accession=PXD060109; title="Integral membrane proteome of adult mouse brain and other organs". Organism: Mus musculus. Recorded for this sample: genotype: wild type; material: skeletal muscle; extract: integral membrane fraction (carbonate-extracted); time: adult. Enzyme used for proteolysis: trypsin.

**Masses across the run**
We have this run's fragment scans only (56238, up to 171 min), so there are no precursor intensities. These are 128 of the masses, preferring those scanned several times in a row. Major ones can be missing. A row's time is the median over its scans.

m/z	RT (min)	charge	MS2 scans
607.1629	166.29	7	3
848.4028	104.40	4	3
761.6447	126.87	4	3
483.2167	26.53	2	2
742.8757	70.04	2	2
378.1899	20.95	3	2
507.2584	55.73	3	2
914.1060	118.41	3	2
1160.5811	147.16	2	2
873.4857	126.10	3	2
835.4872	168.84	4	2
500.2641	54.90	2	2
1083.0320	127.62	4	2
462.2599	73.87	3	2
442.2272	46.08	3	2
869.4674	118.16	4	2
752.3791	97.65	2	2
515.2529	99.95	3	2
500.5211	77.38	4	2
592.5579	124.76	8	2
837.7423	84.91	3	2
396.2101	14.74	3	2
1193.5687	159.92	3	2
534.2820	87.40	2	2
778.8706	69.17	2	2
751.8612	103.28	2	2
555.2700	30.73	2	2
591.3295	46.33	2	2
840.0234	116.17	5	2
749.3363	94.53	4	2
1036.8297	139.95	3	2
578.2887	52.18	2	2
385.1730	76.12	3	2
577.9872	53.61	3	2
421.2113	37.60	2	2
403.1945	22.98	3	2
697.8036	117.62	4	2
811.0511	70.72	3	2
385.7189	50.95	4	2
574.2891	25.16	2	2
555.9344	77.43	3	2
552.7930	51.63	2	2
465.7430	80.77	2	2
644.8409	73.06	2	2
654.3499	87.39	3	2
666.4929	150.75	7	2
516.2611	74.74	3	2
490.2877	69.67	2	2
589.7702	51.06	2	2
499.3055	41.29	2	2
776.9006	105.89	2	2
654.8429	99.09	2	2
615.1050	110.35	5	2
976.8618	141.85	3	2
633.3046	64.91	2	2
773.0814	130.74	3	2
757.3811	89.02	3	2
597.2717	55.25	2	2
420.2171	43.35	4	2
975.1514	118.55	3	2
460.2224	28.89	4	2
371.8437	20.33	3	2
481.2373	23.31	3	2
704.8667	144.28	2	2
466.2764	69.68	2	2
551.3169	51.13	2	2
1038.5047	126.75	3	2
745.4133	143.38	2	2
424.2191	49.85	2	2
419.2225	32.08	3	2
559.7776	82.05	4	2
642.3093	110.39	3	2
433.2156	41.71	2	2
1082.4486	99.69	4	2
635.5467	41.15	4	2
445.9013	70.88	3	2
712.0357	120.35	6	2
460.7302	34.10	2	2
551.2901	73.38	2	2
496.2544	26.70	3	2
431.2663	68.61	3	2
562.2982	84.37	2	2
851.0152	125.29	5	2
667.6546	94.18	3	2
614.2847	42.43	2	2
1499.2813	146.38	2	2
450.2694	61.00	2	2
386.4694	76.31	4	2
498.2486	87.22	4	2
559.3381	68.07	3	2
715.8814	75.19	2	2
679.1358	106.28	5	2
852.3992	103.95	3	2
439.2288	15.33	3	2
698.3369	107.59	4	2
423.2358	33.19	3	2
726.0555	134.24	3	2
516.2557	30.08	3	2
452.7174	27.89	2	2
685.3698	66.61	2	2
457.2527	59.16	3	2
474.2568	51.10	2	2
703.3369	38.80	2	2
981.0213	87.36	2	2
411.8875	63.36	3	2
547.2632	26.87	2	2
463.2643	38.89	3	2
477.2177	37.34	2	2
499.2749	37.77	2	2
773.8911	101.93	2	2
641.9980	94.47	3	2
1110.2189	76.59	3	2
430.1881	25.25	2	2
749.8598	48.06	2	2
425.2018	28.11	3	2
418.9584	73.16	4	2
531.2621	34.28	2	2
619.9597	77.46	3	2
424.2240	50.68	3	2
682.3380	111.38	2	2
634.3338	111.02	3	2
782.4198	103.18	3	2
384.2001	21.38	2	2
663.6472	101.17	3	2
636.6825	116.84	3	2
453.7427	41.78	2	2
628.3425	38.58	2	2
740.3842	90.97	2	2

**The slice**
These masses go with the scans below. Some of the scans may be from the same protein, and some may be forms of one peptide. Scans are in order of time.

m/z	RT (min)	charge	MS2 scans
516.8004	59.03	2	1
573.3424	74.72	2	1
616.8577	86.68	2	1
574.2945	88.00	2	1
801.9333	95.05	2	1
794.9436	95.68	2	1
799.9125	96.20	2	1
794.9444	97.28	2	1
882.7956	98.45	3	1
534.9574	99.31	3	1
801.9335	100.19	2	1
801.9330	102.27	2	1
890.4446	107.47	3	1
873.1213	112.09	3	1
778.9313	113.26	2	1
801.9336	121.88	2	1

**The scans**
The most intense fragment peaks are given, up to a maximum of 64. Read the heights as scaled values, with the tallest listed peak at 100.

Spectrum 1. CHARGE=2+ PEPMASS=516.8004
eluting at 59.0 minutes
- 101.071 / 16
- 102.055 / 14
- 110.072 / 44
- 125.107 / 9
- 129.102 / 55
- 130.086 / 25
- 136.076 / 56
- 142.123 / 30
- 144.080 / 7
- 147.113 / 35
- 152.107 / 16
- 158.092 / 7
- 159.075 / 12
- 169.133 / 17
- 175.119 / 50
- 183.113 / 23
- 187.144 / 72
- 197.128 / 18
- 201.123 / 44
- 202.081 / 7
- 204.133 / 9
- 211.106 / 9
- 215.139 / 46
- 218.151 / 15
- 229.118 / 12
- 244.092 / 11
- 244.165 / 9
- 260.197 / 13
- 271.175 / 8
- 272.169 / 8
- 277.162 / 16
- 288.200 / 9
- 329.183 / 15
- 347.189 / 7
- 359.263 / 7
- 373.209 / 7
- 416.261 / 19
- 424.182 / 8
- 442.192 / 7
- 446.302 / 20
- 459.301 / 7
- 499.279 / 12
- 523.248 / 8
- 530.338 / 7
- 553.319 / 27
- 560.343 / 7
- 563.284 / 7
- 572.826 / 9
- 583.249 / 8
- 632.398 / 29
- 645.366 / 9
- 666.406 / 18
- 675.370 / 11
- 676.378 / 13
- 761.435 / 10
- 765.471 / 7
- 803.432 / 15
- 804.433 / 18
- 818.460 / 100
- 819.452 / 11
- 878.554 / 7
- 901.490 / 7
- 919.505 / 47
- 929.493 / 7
Ions assigned: 147.113 y1+, 260.197 y2+, 359.263 y3+, 446.302 y4+, 632.398 y6+, 761.435 y7+, 818.460 y8+, 919.505 y9+, 215.139 b2+, 129.102 y1-H2O+, 130.086 y1-NH3+, 901.490 y9-H2O+, 197.128 b2-H2O+, 187.144 a2+, 244.165 a3+, 373.209 int. SVSV, 102.055 imm(E)
Proposed peptide: LTGESVSVIK
Confidence: almost certain, 99%

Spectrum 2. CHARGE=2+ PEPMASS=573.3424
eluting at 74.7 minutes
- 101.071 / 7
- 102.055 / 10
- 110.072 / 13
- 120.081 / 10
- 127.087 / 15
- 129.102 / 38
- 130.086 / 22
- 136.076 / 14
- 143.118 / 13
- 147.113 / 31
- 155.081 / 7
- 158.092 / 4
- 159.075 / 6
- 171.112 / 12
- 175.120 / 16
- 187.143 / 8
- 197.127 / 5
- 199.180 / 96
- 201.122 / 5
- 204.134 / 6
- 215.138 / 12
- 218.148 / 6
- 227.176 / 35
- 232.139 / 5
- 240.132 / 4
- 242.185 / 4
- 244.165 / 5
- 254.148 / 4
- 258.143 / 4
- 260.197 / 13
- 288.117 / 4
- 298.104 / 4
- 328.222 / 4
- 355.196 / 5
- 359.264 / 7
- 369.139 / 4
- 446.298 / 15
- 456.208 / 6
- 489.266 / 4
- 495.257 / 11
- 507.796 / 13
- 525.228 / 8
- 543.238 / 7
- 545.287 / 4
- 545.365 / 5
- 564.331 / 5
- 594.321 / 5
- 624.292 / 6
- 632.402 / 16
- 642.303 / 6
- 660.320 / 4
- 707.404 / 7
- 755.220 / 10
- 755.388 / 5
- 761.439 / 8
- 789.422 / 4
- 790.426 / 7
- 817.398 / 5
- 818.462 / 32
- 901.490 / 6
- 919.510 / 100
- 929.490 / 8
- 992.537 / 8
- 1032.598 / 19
Compared with scan 1, this peptide measures about 113.08 Da heavier. Shared peaks include that scan's y1+, y2+, y3+, y4+, y6+, y7+, y8+ and y9+. Moved by the same mass: scan 1's b2+ to 328.222 (b3+ here).
Ions assigned: 147.113 y1+, 260.197 y2+, 359.264 y3+, 446.298 y4+, 545.365 y5+, 632.402 y6+, 761.439 y7+, 818.462 y8+, 919.510 y9+, 1032.598 y10+, 227.176 b2+, 328.222 b3+, 129.102 y1-H2O+, 130.086 y1-NH3+, 242.185 y2-H2O+, 901.490 y9-H2O+, 507.796 y10-H2O++, 199.180 a2+, 564.331 p-H2O++, 159.075 int. TG, 187.143 int. LT-CO, 197.127 int. LT-H2O, 215.138 int. LT, 288.117 int. TGE, 102.055 imm(E)
Proposed peptide: ILTGESVSVIK
Confidence: almost certain, 99%

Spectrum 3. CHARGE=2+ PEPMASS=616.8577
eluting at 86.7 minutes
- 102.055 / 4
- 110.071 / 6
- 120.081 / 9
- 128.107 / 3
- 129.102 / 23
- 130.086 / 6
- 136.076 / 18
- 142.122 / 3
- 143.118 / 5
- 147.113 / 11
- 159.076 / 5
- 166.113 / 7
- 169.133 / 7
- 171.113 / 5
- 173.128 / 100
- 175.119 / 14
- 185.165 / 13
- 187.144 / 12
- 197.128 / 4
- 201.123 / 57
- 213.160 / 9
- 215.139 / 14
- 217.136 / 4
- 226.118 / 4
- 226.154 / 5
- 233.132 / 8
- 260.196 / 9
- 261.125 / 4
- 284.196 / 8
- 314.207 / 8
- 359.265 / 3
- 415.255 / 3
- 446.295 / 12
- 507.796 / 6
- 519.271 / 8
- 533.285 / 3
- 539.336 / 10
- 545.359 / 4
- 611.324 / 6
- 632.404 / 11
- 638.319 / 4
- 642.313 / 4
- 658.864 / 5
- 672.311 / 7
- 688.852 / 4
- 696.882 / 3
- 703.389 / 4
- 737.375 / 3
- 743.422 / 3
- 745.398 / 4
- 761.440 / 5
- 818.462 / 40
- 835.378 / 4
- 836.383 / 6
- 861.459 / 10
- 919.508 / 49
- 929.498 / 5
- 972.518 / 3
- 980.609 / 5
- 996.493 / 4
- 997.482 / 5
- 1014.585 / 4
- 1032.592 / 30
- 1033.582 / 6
Against scan 2, this peptide measures about 87.03 Da heavier. Recurring here: scan 2's y1+, y2+, y3+, y4+, y7+, y8+, y9+ and y10+. Shifted by that mass: scan 2's b2+ to 314.207 (b3+ here), b3+ to 415.255 (b4+ here).
Ions assigned: 147.113 y1+, 260.196 y2+, 359.265 y3+, 446.295 y4+, 761.440 y7+, 818.462 y8+, 919.508 y9+, 1032.592 y10+, 201.123 b2+, 314.207 b3+, 415.255 b4+, 129.102 y1-H2O+, 130.086 y1-NH3+, 743.422 y7-H2O+, 1014.585 y10-H2O+, 507.796 y10-H2O++, 173.128 a2+, 159.076 int. TG, 185.165 int. VI-CO, 187.144 int. LT-CO, 197.128 int. LT-H2O, 213.160 int. VI, 215.139 int. LT, 102.055 imm(E)
Proposed peptide: SILTGESVSVIK
Confidence: almost certain, 99%

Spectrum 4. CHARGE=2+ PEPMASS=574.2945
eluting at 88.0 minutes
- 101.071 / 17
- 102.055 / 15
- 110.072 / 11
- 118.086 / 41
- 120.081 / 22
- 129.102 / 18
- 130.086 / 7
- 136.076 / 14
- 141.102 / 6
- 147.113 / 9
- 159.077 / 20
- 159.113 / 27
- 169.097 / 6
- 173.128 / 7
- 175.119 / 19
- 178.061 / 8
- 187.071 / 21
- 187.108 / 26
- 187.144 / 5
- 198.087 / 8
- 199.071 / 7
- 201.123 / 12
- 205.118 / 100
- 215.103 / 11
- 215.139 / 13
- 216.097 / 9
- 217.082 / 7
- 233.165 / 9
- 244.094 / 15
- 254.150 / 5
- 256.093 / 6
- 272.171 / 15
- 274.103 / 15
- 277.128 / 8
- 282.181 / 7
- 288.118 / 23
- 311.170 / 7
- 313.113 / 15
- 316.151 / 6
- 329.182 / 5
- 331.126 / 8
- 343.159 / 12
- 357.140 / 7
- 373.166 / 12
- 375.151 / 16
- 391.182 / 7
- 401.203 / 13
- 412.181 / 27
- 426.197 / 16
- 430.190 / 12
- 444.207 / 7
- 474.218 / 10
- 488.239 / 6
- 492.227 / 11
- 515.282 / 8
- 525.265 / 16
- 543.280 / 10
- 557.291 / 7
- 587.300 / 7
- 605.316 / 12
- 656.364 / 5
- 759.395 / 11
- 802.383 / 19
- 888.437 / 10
Ions assigned: 118.086 y1+, 205.118 y2+, 391.182 y4+, 492.227 y5+, 605.316 y6+, 215.103 b2+, 343.159 b3+, 430.190 b4+, 543.280 b5+, 656.364 b6+, 316.151 y3-H2O+, 373.166 y4-H2O+, 474.218 y5-H2O+, 587.300 y6-H2O+, 412.181 b4-H2O+, 525.265 b5-H2O+, 187.108 a2+, 515.282 a5+, 256.093 int. GES-H2O, 274.103 int. GES, 288.118 int. TGE, 311.170 int. QSI-H2O, 313.113 int. DQS-H2O, 329.182 int. QSI, 331.126 int. DQS, 375.151 int. TGES, 401.203 int. LTGE, 444.207 int. DQSI, 101.071 imm(Q), 102.055 imm(E)
Proposed peptide: VDQSILTGESV
Confidence: almost certain, 99%

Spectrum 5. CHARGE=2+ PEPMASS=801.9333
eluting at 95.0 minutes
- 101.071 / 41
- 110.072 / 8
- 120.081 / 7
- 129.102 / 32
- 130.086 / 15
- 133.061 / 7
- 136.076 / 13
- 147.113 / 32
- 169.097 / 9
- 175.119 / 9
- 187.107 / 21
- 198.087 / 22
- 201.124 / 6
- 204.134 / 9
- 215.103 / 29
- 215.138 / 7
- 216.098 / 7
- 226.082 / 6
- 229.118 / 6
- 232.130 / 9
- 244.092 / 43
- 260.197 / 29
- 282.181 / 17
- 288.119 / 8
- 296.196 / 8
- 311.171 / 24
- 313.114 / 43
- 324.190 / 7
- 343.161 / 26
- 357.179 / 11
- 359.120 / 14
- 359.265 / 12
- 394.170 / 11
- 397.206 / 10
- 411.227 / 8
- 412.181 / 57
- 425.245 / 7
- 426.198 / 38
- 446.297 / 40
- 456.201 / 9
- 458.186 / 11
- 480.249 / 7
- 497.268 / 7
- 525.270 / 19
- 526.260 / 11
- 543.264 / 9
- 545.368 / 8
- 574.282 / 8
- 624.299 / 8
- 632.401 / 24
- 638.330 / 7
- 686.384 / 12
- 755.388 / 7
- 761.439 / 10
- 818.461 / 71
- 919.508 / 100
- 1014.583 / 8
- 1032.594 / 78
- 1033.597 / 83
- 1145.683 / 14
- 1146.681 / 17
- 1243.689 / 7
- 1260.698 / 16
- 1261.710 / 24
Relative to scan 3, this peptide measures about 370.15 Da heavier. Shared peaks include that scan's y1+, y2+, y3+, y4+, y7+, y8+, y9+ and y10+.
Ions assigned: 147.113 y1+, 260.197 y2+, 359.265 y3+, 446.297 y4+, 545.368 y5+, 632.401 y6+, 761.439 y7+, 818.461 y8+, 919.508 y9+, 1032.594 y10+, 1145.683 y11+, 1260.698 y12+, 215.103 b2+, 343.161 b3+, 458.186 b4+, 129.102 y1-H2O+, 130.086 y1-NH3+, 1014.583 y10-H2O+, 187.107 a2+, 201.124 int. S[Formyl]I-CO, 215.138 int. LT, 216.098 int. DQ-CO, 229.118 int. S[Formyl]I, 244.092 int. DQ, 288.119 int. TGE, 357.179 int. QS[Formyl]I, 359.120 int. DQS[Formyl], 101.071 imm(Q), 1033.597 y10+ 13C, 1146.681 y11+ 13C, 1261.710 y12+ 13C
Proposed peptide: VDQS[Formyl]ILTGESVSVIK
Confidence: highly likely, 90%

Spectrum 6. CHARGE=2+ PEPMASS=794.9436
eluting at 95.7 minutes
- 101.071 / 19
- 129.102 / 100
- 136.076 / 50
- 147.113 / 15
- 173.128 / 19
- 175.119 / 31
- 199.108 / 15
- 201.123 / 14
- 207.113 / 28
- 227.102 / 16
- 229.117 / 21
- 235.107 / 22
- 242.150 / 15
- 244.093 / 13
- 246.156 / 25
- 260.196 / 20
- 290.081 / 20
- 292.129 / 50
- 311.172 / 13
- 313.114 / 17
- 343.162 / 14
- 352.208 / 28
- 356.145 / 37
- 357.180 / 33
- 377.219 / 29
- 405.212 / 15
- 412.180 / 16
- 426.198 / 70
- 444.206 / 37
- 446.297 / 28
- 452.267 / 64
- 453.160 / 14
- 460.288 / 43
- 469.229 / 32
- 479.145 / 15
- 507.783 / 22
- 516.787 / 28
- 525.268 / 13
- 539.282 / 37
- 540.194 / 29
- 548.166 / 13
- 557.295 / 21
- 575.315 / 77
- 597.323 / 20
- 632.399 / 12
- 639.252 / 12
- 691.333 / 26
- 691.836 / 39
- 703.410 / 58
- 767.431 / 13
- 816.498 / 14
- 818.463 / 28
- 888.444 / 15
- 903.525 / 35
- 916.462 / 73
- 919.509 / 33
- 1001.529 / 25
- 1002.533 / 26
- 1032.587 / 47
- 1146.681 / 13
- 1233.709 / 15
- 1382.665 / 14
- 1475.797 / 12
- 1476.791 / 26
Ions assigned: no assignments
Proposed peptide: no peptide assigned

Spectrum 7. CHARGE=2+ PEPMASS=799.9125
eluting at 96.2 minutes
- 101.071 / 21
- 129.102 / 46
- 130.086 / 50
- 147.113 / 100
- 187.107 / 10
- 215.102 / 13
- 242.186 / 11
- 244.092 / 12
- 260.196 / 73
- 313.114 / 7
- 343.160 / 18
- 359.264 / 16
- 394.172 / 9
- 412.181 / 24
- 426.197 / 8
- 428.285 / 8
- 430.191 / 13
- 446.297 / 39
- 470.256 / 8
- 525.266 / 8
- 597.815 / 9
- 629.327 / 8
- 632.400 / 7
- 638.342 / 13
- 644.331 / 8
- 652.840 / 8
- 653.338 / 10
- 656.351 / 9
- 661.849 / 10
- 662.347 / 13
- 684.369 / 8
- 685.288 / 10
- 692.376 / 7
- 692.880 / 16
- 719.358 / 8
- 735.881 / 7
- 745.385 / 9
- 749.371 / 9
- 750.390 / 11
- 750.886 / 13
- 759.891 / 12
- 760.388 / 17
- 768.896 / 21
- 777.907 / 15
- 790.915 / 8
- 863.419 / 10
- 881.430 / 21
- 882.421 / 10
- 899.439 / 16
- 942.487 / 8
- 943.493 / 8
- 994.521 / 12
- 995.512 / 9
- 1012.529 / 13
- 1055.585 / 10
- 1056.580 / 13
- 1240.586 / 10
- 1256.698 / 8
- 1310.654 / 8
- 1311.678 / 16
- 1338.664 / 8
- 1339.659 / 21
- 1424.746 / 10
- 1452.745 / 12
Relative to scan 5, this peptide measures about 4.04 Da lighter. Shared peaks include that scan's b2+, b3+, y1+, y2+, y3+, y4+ and y6+.
Ions assigned: 147.113 y1+, 260.196 y2+, 359.264 y3+, 446.297 y4+, 632.400 y6+, 692.880 y13++, 750.390 y14++, 215.102 b2+, 343.160 b3+, 430.191 b4+, 656.351 b6+, 1240.586 b12+, 1339.659 b13+, 1452.745 b14+, 129.102 y1-H2O+, 130.086 y1-NH3+, 242.186 y2-H2O+, 428.285 y4-H2O+, 412.181 b4-H2O+, 525.266 b5-H2O+, 638.342 b6-H2O+, 187.107 a2+, 790.915 p-H2O++, 244.092 int. DQ, 101.071 imm(Q), 750.886 y14++ 13C
Proposed peptide: VDQSILTGESVSVIK plus an aluminium ion in place of three protons (+23.958 Da), site not determined
Confidence: highly likely, 90%

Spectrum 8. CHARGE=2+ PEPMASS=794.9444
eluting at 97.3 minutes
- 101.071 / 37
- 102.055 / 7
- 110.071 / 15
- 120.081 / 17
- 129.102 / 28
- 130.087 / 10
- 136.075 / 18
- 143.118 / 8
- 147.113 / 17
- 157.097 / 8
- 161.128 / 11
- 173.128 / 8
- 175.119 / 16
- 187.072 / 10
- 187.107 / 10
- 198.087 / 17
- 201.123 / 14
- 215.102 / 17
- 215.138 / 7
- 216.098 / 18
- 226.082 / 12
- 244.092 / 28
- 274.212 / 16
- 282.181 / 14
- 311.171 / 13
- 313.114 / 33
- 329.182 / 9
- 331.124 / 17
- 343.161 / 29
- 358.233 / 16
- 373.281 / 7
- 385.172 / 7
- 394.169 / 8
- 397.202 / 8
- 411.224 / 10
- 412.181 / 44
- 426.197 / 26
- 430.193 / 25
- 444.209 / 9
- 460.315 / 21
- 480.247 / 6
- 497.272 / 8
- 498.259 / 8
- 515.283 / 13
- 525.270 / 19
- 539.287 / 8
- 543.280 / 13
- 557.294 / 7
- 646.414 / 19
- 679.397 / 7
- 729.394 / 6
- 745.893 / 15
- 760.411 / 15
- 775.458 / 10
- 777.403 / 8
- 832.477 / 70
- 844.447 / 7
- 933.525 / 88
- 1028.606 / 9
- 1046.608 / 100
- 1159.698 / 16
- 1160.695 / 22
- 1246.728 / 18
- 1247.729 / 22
Ions assigned: no assignments
Proposed peptide: unidentified

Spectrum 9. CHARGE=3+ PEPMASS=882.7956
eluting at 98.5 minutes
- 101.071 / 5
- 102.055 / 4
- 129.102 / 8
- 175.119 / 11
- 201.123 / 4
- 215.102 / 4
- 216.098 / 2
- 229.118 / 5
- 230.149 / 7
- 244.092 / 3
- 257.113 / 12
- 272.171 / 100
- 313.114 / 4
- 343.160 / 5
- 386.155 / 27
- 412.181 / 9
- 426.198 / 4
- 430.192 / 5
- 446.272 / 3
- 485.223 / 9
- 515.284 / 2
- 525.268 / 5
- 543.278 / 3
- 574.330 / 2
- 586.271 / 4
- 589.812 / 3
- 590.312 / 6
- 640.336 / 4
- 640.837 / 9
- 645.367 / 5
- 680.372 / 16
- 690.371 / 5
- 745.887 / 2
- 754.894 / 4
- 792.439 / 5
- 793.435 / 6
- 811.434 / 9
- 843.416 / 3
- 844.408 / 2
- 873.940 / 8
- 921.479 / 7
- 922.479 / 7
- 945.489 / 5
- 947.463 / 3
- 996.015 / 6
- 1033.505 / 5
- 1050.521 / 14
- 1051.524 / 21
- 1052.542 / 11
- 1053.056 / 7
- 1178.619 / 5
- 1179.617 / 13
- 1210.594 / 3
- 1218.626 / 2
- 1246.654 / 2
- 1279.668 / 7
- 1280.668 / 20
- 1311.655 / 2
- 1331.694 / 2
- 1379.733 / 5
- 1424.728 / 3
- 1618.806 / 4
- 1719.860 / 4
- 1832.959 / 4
Against scan 4, the neutral mass is about 1498.79 Da heavier. Shared peaks include that scan's b2+, b3+, b4+ and b5+.
Ions assigned: 175.119 y1+, 272.171 y2+, 680.372 y6+, 1033.505 y9+, 1218.626 y10+, 1331.694 y11+, 1832.959 y16+, 945.489 y17++, 996.015 y18++, 811.434 y22+++, 215.102 b2+, 343.160 b3+, 430.192 b4+, 543.278 b5+, 412.181 b4-H2O+, 525.268 b5-H2O+, 515.284 a5+, 201.123 int. SI, 216.098 int. QS, 244.092 int. DQ, 101.071 imm(Q), 102.055 imm(E)
Proposed peptide: VDQSILTGESVSVIK[Carbamidomethyl]HTDPVPDPR
Confidence: highly likely, 90%

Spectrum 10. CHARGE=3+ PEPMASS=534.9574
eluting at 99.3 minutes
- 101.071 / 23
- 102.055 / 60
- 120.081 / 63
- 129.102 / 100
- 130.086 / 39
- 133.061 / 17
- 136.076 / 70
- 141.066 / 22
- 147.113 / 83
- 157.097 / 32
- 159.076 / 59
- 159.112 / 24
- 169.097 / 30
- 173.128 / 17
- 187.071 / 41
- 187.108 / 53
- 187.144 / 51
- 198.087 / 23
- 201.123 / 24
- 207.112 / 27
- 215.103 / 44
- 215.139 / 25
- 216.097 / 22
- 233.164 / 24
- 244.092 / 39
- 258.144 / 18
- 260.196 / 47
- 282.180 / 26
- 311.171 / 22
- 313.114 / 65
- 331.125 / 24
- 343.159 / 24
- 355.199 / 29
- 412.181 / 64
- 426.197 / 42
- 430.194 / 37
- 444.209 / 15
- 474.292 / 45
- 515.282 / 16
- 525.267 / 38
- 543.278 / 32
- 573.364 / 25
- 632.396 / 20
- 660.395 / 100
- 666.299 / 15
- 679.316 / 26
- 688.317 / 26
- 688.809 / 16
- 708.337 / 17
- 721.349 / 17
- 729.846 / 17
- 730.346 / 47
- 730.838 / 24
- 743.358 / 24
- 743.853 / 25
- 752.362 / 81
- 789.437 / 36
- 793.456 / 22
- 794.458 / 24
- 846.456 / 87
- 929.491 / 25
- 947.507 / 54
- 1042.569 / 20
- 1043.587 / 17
The same neutral mass as scan 5, at another charge, but 4 min later. A modification may sit on another residue here, which would move the fragments between the two sites. Shared peaks include that scan's b2+, b3+, y1+ and y2+.
Ions assigned: 147.113 y1+, 260.196 y2+, 474.292 y4+, 573.364 y5+, 660.395 y6+, 789.437 y7+, 846.456 y8+, 947.507 y9+, 215.103 b2+, 343.159 b3+, 430.194 b4+, 543.278 b5+, 129.102 y1-H2O+, 130.086 y1-NH3+, 929.491 y9-H2O+, 1042.569 y10-H2O+, 412.181 b4-H2O+, 525.267 b5-H2O+, 187.108 a2+, 515.282 a5+, 313.114 int. DQS-H2O, 331.125 int. DQS, 444.209 int. DQSI, 101.071 imm(Q), 102.055 imm(E)
Proposed peptide: VDQSILTGESVS[Formyl]VIK
Confidence: highly likely, 90%

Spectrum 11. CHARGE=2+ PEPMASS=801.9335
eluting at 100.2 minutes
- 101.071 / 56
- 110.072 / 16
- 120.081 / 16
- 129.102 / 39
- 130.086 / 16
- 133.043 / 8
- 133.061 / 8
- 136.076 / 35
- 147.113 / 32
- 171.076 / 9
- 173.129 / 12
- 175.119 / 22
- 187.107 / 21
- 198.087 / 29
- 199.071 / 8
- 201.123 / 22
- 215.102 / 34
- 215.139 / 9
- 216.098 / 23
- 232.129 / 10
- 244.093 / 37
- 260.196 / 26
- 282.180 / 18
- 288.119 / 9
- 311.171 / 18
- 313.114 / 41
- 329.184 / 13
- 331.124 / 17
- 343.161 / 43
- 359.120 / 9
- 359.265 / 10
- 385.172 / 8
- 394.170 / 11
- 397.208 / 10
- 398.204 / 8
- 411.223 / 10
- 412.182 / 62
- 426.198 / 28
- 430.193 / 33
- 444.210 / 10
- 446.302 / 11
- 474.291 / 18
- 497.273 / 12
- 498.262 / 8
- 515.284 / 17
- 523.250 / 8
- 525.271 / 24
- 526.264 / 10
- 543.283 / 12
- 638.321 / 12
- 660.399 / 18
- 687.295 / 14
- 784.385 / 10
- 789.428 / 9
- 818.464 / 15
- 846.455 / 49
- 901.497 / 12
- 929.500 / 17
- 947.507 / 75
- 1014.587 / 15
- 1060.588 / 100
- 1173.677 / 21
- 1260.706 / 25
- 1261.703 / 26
The same precursor as scan 5, but 5 min later. A modification may sit on another residue here, which would move the fragments between the two sites. Recurring here: that scan's b2+, b3+, y1+, y2+, y3+ and y12+.
Ions assigned: 147.113 y1+, 260.196 y2+, 359.265 y3+, 474.291 y4+, 660.399 y6+, 789.428 y7+, 846.455 y8+, 947.507 y9+, 1060.588 y10+, 1173.677 y11+, 1260.706 y12+, 215.102 b2+, 343.161 b3+, 430.193 b4+, 129.102 y1-H2O+, 130.086 y1-NH3+, 929.500 y9-H2O+, 412.182 b4-H2O+, 525.271 b5-H2O+, 187.107 a2+, 173.129 int. SI-CO, 198.087 int. QS-H2O, 201.123 int. SI, 215.139 int. LT, 216.098 int. QS, 244.093 int. DQ, 288.119 int. TGE, 311.171 int. QSI-H2O, 313.114 int. DQS-H2O, 329.184 int. QSI, 331.124 int. DQS, 444.210 int. DQSI, 101.071 imm(Q), 1261.703 y12+ 13C
Proposed peptide: VDQSILTGESVS[Formyl]VIK
Confidence: more likely than not, 75%
Runners-up: VDQSILTGES[Formyl]VSVIK (less likely, 15%)
The site of the modification is ambiguous.

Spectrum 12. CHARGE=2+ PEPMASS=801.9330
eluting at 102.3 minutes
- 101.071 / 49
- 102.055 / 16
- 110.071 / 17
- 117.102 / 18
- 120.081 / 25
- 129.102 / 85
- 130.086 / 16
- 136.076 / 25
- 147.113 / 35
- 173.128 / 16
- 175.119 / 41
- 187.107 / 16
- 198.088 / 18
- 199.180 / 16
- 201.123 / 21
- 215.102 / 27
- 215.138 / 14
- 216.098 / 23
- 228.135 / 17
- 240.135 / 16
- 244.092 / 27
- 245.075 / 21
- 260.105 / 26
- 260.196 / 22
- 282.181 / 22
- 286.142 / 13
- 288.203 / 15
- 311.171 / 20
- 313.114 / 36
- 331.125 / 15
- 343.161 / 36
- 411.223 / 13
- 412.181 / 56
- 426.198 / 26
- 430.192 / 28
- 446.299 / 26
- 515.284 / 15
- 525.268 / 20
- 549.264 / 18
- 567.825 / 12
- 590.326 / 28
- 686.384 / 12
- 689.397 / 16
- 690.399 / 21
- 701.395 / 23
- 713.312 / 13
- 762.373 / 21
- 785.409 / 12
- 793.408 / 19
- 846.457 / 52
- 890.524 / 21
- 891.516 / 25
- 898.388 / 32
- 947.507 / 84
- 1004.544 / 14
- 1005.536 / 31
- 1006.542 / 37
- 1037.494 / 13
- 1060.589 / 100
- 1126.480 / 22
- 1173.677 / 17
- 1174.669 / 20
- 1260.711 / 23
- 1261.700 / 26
The same precursor as scan 5, but 7 min later. A modification may sit on another residue here, which would move the fragments between the two sites. Shared peaks include that scan's b2+, b3+, y1+, y2+, y4+ and y12+.
Ions assigned: 147.113 y1+, 260.196 y2+, 446.299 y4+, 846.457 y8+, 947.507 y9+, 1060.589 y10+, 1173.677 y11+, 1260.711 y12+, 215.102 b2+, 343.161 b3+, 430.192 b4+, 129.102 y1-H2O+, 130.086 y1-NH3+, 686.384 y13-NH3++, 412.181 b4-H2O+, 525.268 b5-H2O+, 187.107 a2+, 793.408 p-NH3++, 313.114 int. DQS-H2O, 331.125 int. DQS, 101.071 imm(Q), 102.055 imm(E)
Proposed peptide: VDQSILTGES[Formyl]VSVIK
Confidence: more likely than not, 80%
Runners-up: anything else (less likely, 20%)

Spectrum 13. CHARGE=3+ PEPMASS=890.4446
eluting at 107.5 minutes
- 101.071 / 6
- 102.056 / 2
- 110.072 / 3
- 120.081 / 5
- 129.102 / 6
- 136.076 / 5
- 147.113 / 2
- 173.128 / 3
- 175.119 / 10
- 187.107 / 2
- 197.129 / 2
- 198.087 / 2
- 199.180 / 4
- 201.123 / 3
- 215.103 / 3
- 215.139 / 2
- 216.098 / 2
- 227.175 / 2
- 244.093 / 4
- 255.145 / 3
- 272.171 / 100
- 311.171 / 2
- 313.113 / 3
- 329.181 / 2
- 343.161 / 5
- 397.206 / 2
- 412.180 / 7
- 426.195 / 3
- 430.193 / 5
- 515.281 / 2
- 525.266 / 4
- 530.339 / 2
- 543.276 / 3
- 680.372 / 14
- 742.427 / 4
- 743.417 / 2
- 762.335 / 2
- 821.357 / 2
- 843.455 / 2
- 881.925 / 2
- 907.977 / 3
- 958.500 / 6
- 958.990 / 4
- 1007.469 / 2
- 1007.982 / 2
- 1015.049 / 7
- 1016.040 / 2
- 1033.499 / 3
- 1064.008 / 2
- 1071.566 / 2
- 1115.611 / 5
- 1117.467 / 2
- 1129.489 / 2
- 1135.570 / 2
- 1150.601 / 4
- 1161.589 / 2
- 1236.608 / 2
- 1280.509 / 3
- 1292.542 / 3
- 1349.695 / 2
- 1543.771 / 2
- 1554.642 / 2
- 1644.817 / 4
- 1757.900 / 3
Ions assigned: 175.119 y1+, 272.171 y2+, 680.372 y6+, 1033.499 y9+, 1161.589 y10+, 1007.469 y18++, 215.103 b2+, 343.161 b3+, 430.193 b4+, 543.276 b5+, 255.145 y2-NH3+, 1757.900 y16-H3PO4+, 907.977 y17-H3PO4++, 958.500 y18-H3PO4++, 1015.049 y19-H3PO4++, 1071.566 y20-H3PO4++, 412.180 b4-H2O+, 525.266 b5-H2O+, 1150.601 b22-H3PO4++, 187.107 a2+, 515.281 a5+, 173.128 int. SI-CO, 197.129 int. PV, 198.087 int. QS-H2O, 199.180 int. IL-CO, 201.123 int. SI, 215.139 int. LT, 216.098 int. QS, 227.175 int. IL, 244.093 int. DQ, 311.171 int. QSI-H2O, 329.181 int. QSI, 101.071 imm(Q), 102.056 imm(E), 110.072 imm(H)
Proposed peptide: VDQSILTGESVS[Phospho]VIKHTDPVPDPR
Confidence: about even, 50%
Runners-up: VDQSILTGES[Phospho]VSVIKHTDPVPDPR (about even, 45%)
The site of the modification is ambiguous.

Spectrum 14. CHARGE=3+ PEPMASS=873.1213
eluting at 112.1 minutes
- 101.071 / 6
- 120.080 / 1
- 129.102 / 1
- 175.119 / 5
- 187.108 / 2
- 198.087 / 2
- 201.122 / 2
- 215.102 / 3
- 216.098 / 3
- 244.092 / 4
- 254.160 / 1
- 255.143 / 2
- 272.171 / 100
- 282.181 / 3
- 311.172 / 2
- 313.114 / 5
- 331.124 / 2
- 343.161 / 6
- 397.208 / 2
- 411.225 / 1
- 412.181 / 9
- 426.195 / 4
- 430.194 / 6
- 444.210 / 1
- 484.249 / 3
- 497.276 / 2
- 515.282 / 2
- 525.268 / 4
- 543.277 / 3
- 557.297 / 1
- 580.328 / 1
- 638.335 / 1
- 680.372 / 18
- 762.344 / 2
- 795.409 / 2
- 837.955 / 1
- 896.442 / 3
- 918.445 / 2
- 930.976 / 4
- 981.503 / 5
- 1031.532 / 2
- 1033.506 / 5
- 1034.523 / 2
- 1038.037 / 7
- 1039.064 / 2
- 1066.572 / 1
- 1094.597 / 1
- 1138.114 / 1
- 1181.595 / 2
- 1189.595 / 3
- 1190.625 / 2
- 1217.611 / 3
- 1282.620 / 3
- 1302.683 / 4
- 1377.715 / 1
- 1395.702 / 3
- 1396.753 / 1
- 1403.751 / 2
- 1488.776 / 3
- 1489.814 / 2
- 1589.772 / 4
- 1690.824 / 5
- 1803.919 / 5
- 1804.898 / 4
Compared with scan 9, the neutral mass is about 29.02 Da lighter. Shared peaks include that scan's b2+, b3+, b4+, b5+, y1+, y2+, y6+ and y9+. Shifted by that mass, divided by the ion's charge: scan 9's y10+ to 1189.595, y11+ to 1302.683, y16+ to 1803.919, y17++ to 930.976, y18++ to 981.503.
Ions assigned: 175.119 y1+, 272.171 y2+, 484.249 y4+, 680.372 y6+, 795.409 y7+, 896.442 y8+, 1033.506 y9+, 1189.595 y10+, 1302.683 y11+, 1488.776 y13+, 837.955 y15++, 1803.919 y16+, 930.976 y17++, 981.503 y18++, 1038.037 y19++, 1094.597 y20++, 1138.114 y21++, 215.102 b2+, 343.161 b3+, 430.194 b4+, 543.277 b5+, 254.160 y2-H2O+, 255.143 y2-NH3+, 412.181 b4-H2O+, 525.268 b5-H2O+, 187.108 a2+, 515.282 a5+, 198.087 int. QS-H2O, 201.122 int. SI, 216.098 int. QS, 244.092 int. DQ, 313.114 int. DQS-H2O, 331.124 int. DQS, 444.210 int. DQSI, 101.071 imm(Q)
Proposed peptide: VDQSILTGESVSVIK[Formyl]HTDPVPDPR
Confidence: highly likely, 90%

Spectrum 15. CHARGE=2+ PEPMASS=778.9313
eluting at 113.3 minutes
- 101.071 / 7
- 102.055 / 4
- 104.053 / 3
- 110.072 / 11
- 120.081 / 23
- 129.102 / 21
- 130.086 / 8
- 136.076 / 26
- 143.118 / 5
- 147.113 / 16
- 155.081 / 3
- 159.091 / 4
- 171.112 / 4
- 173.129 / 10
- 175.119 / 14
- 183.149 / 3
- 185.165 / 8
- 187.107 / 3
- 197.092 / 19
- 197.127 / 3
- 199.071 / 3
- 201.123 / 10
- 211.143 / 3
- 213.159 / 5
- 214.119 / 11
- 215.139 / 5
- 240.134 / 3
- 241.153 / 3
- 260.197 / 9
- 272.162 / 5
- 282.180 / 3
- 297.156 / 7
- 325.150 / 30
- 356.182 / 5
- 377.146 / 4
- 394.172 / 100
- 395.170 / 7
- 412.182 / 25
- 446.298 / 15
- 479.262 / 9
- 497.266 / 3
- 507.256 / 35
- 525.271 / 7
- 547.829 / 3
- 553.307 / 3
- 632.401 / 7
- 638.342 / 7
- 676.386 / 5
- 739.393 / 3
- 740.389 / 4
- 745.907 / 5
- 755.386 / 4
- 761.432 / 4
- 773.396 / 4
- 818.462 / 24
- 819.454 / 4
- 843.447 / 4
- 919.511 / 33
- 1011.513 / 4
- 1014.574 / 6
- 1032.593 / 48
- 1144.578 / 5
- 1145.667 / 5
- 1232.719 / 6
Compared with scan 7, the neutral mass is about 41.96 Da lighter. Shared peaks include scan 7's y1+, y2+, y4+ and y6+.
Ions assigned: 147.113 y1+, 260.197 y2+, 446.298 y4+, 632.401 y6+, 761.432 y7+, 818.462 y8+, 919.511 y9+, 1032.593 y10+, 1145.667 y11+, 1232.719 y12+, 197.092 b2+, 325.150 b3+, 412.182 b4+, 525.271 b5+, 638.342 b6+, 739.393 b7+, 129.102 y1-H2O+, 130.086 y1-NH3+, 1014.574 y10-H2O+, 394.172 b4-H2O+, 507.256 b5-H2O+, 297.156 a3+, 173.129 int. SI-CO, 185.165 int. VI-CO, 187.107 int. SV, 197.127 int. LT-H2O, 201.123 int. SI, 213.159 int. VI, 215.139 int. LT, 272.162 int. LTG, 101.071 imm(Q), 102.055 imm(E)
Proposed peptide: VD[Dehydrated]QSILTGESVSVIK
Confidence: highly likely, 90%

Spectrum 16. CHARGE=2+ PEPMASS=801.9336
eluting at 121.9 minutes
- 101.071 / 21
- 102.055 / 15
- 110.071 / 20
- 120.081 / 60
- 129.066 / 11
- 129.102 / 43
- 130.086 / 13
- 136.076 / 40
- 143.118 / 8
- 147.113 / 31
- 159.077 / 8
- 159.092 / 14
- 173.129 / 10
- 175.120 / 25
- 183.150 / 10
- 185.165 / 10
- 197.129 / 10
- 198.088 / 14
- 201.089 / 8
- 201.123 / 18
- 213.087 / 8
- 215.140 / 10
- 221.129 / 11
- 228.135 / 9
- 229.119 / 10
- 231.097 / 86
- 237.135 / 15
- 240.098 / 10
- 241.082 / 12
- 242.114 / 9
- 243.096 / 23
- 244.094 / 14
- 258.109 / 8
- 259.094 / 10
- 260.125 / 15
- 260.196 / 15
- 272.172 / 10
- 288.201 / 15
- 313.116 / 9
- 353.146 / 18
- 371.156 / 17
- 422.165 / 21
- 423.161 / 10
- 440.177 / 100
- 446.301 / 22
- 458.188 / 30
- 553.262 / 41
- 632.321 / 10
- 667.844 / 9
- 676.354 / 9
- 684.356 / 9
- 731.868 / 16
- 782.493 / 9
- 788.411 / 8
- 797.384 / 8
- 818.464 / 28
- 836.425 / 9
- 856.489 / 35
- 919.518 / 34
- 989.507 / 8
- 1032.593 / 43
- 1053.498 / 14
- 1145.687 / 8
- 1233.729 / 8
The same precursor as scan 5, but 27 min later. A modification may sit on another residue here, which would move the fragments between the two sites. Recurring here: scan 5's b4+, y1+, y2+, y4+, y8+, y9+, y10+ and y11+.
Ions assigned: 147.113 y1+, 260.196 y2+, 446.301 y4+, 818.464 y8+, 919.518 y9+, 1032.593 y10+, 1145.687 y11+, 243.096 b2+, 371.156 b3+, 458.188 b4+, 684.356 b6+, 129.102 y1-H2O+, 130.086 y1-NH3+, 353.146 b3-H2O+, 440.177 b4-H2O+, 553.262 b5-H2O+, 101.071 imm(Q), 102.055 imm(E)
Proposed peptide: [Formyl]-VDQSILTGESVSVIK
Confidence: highly likely, 85%
Runners-up: anything else (less likely, 15%)

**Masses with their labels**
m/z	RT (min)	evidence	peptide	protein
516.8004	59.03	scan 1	LTGESVSVIK	Atp2a1 (or a close relative)
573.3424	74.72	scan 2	ILTGESVSVIK	Atp2a1 (or a close relative)
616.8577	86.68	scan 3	SILTGESVSVIK	Atp2a1 (or a close relative)
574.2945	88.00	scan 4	VDQSILTGESV	Atp2a1 (or a close relative)
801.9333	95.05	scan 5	VDQS[Formyl]ILTGESVSVIK	Atp2a1 (or a close relative)
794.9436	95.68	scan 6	unassigned	-
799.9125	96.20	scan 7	VDQSILTGESVSVIK plus an aluminium ion in place of three protons (+23.958 Da), site not determined	Atp2a1 (or a close relative)
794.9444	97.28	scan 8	unassigned	-
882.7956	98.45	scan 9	VDQSILTGESVSVIK[Carbamidomethyl]HTDPVPDPR	Atp2a1 (or a close relative)
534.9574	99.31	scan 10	VDQSILTGESVS[Formyl]VIK	Atp2a1 (or a close relative)
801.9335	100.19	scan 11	VDQSILTGESVS[Formyl]VIK (site uncertain)	Atp2a1 (or a close relative)
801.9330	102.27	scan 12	VDQSILTGES[Formyl]VSVIK (uncertain)	Atp2a1 (or a close relative), if the peptide is right
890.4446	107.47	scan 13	VDQSILTGESVS[Phospho]VIKHTDPVPDPR (site uncertain)	Atp2a1 (or a close relative)
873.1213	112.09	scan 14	VDQSILTGESVSVIK[Formyl]HTDPVPDPR	Atp2a1 (or a close relative)
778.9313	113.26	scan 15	VD[Dehydrated]QSILTGESVSVIK	Atp2a1 (or a close relative)
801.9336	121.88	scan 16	[Formyl]-VDQSILTGESVSVIK	Atp2a1 (or a close relative)

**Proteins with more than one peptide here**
- Scans 1, 2, 3, 4, 5, 7, 9, 10, 11, 13, 14, 15 and 16: 6 peptides of Sarcoplasmic/endoplasmic reticulum calcium ATPase 1 (Atp2a1, Q8R429). These scans cover residues 175-198 of its 994 residues. Each could also come from a close relative. Scan 12 may belong here too.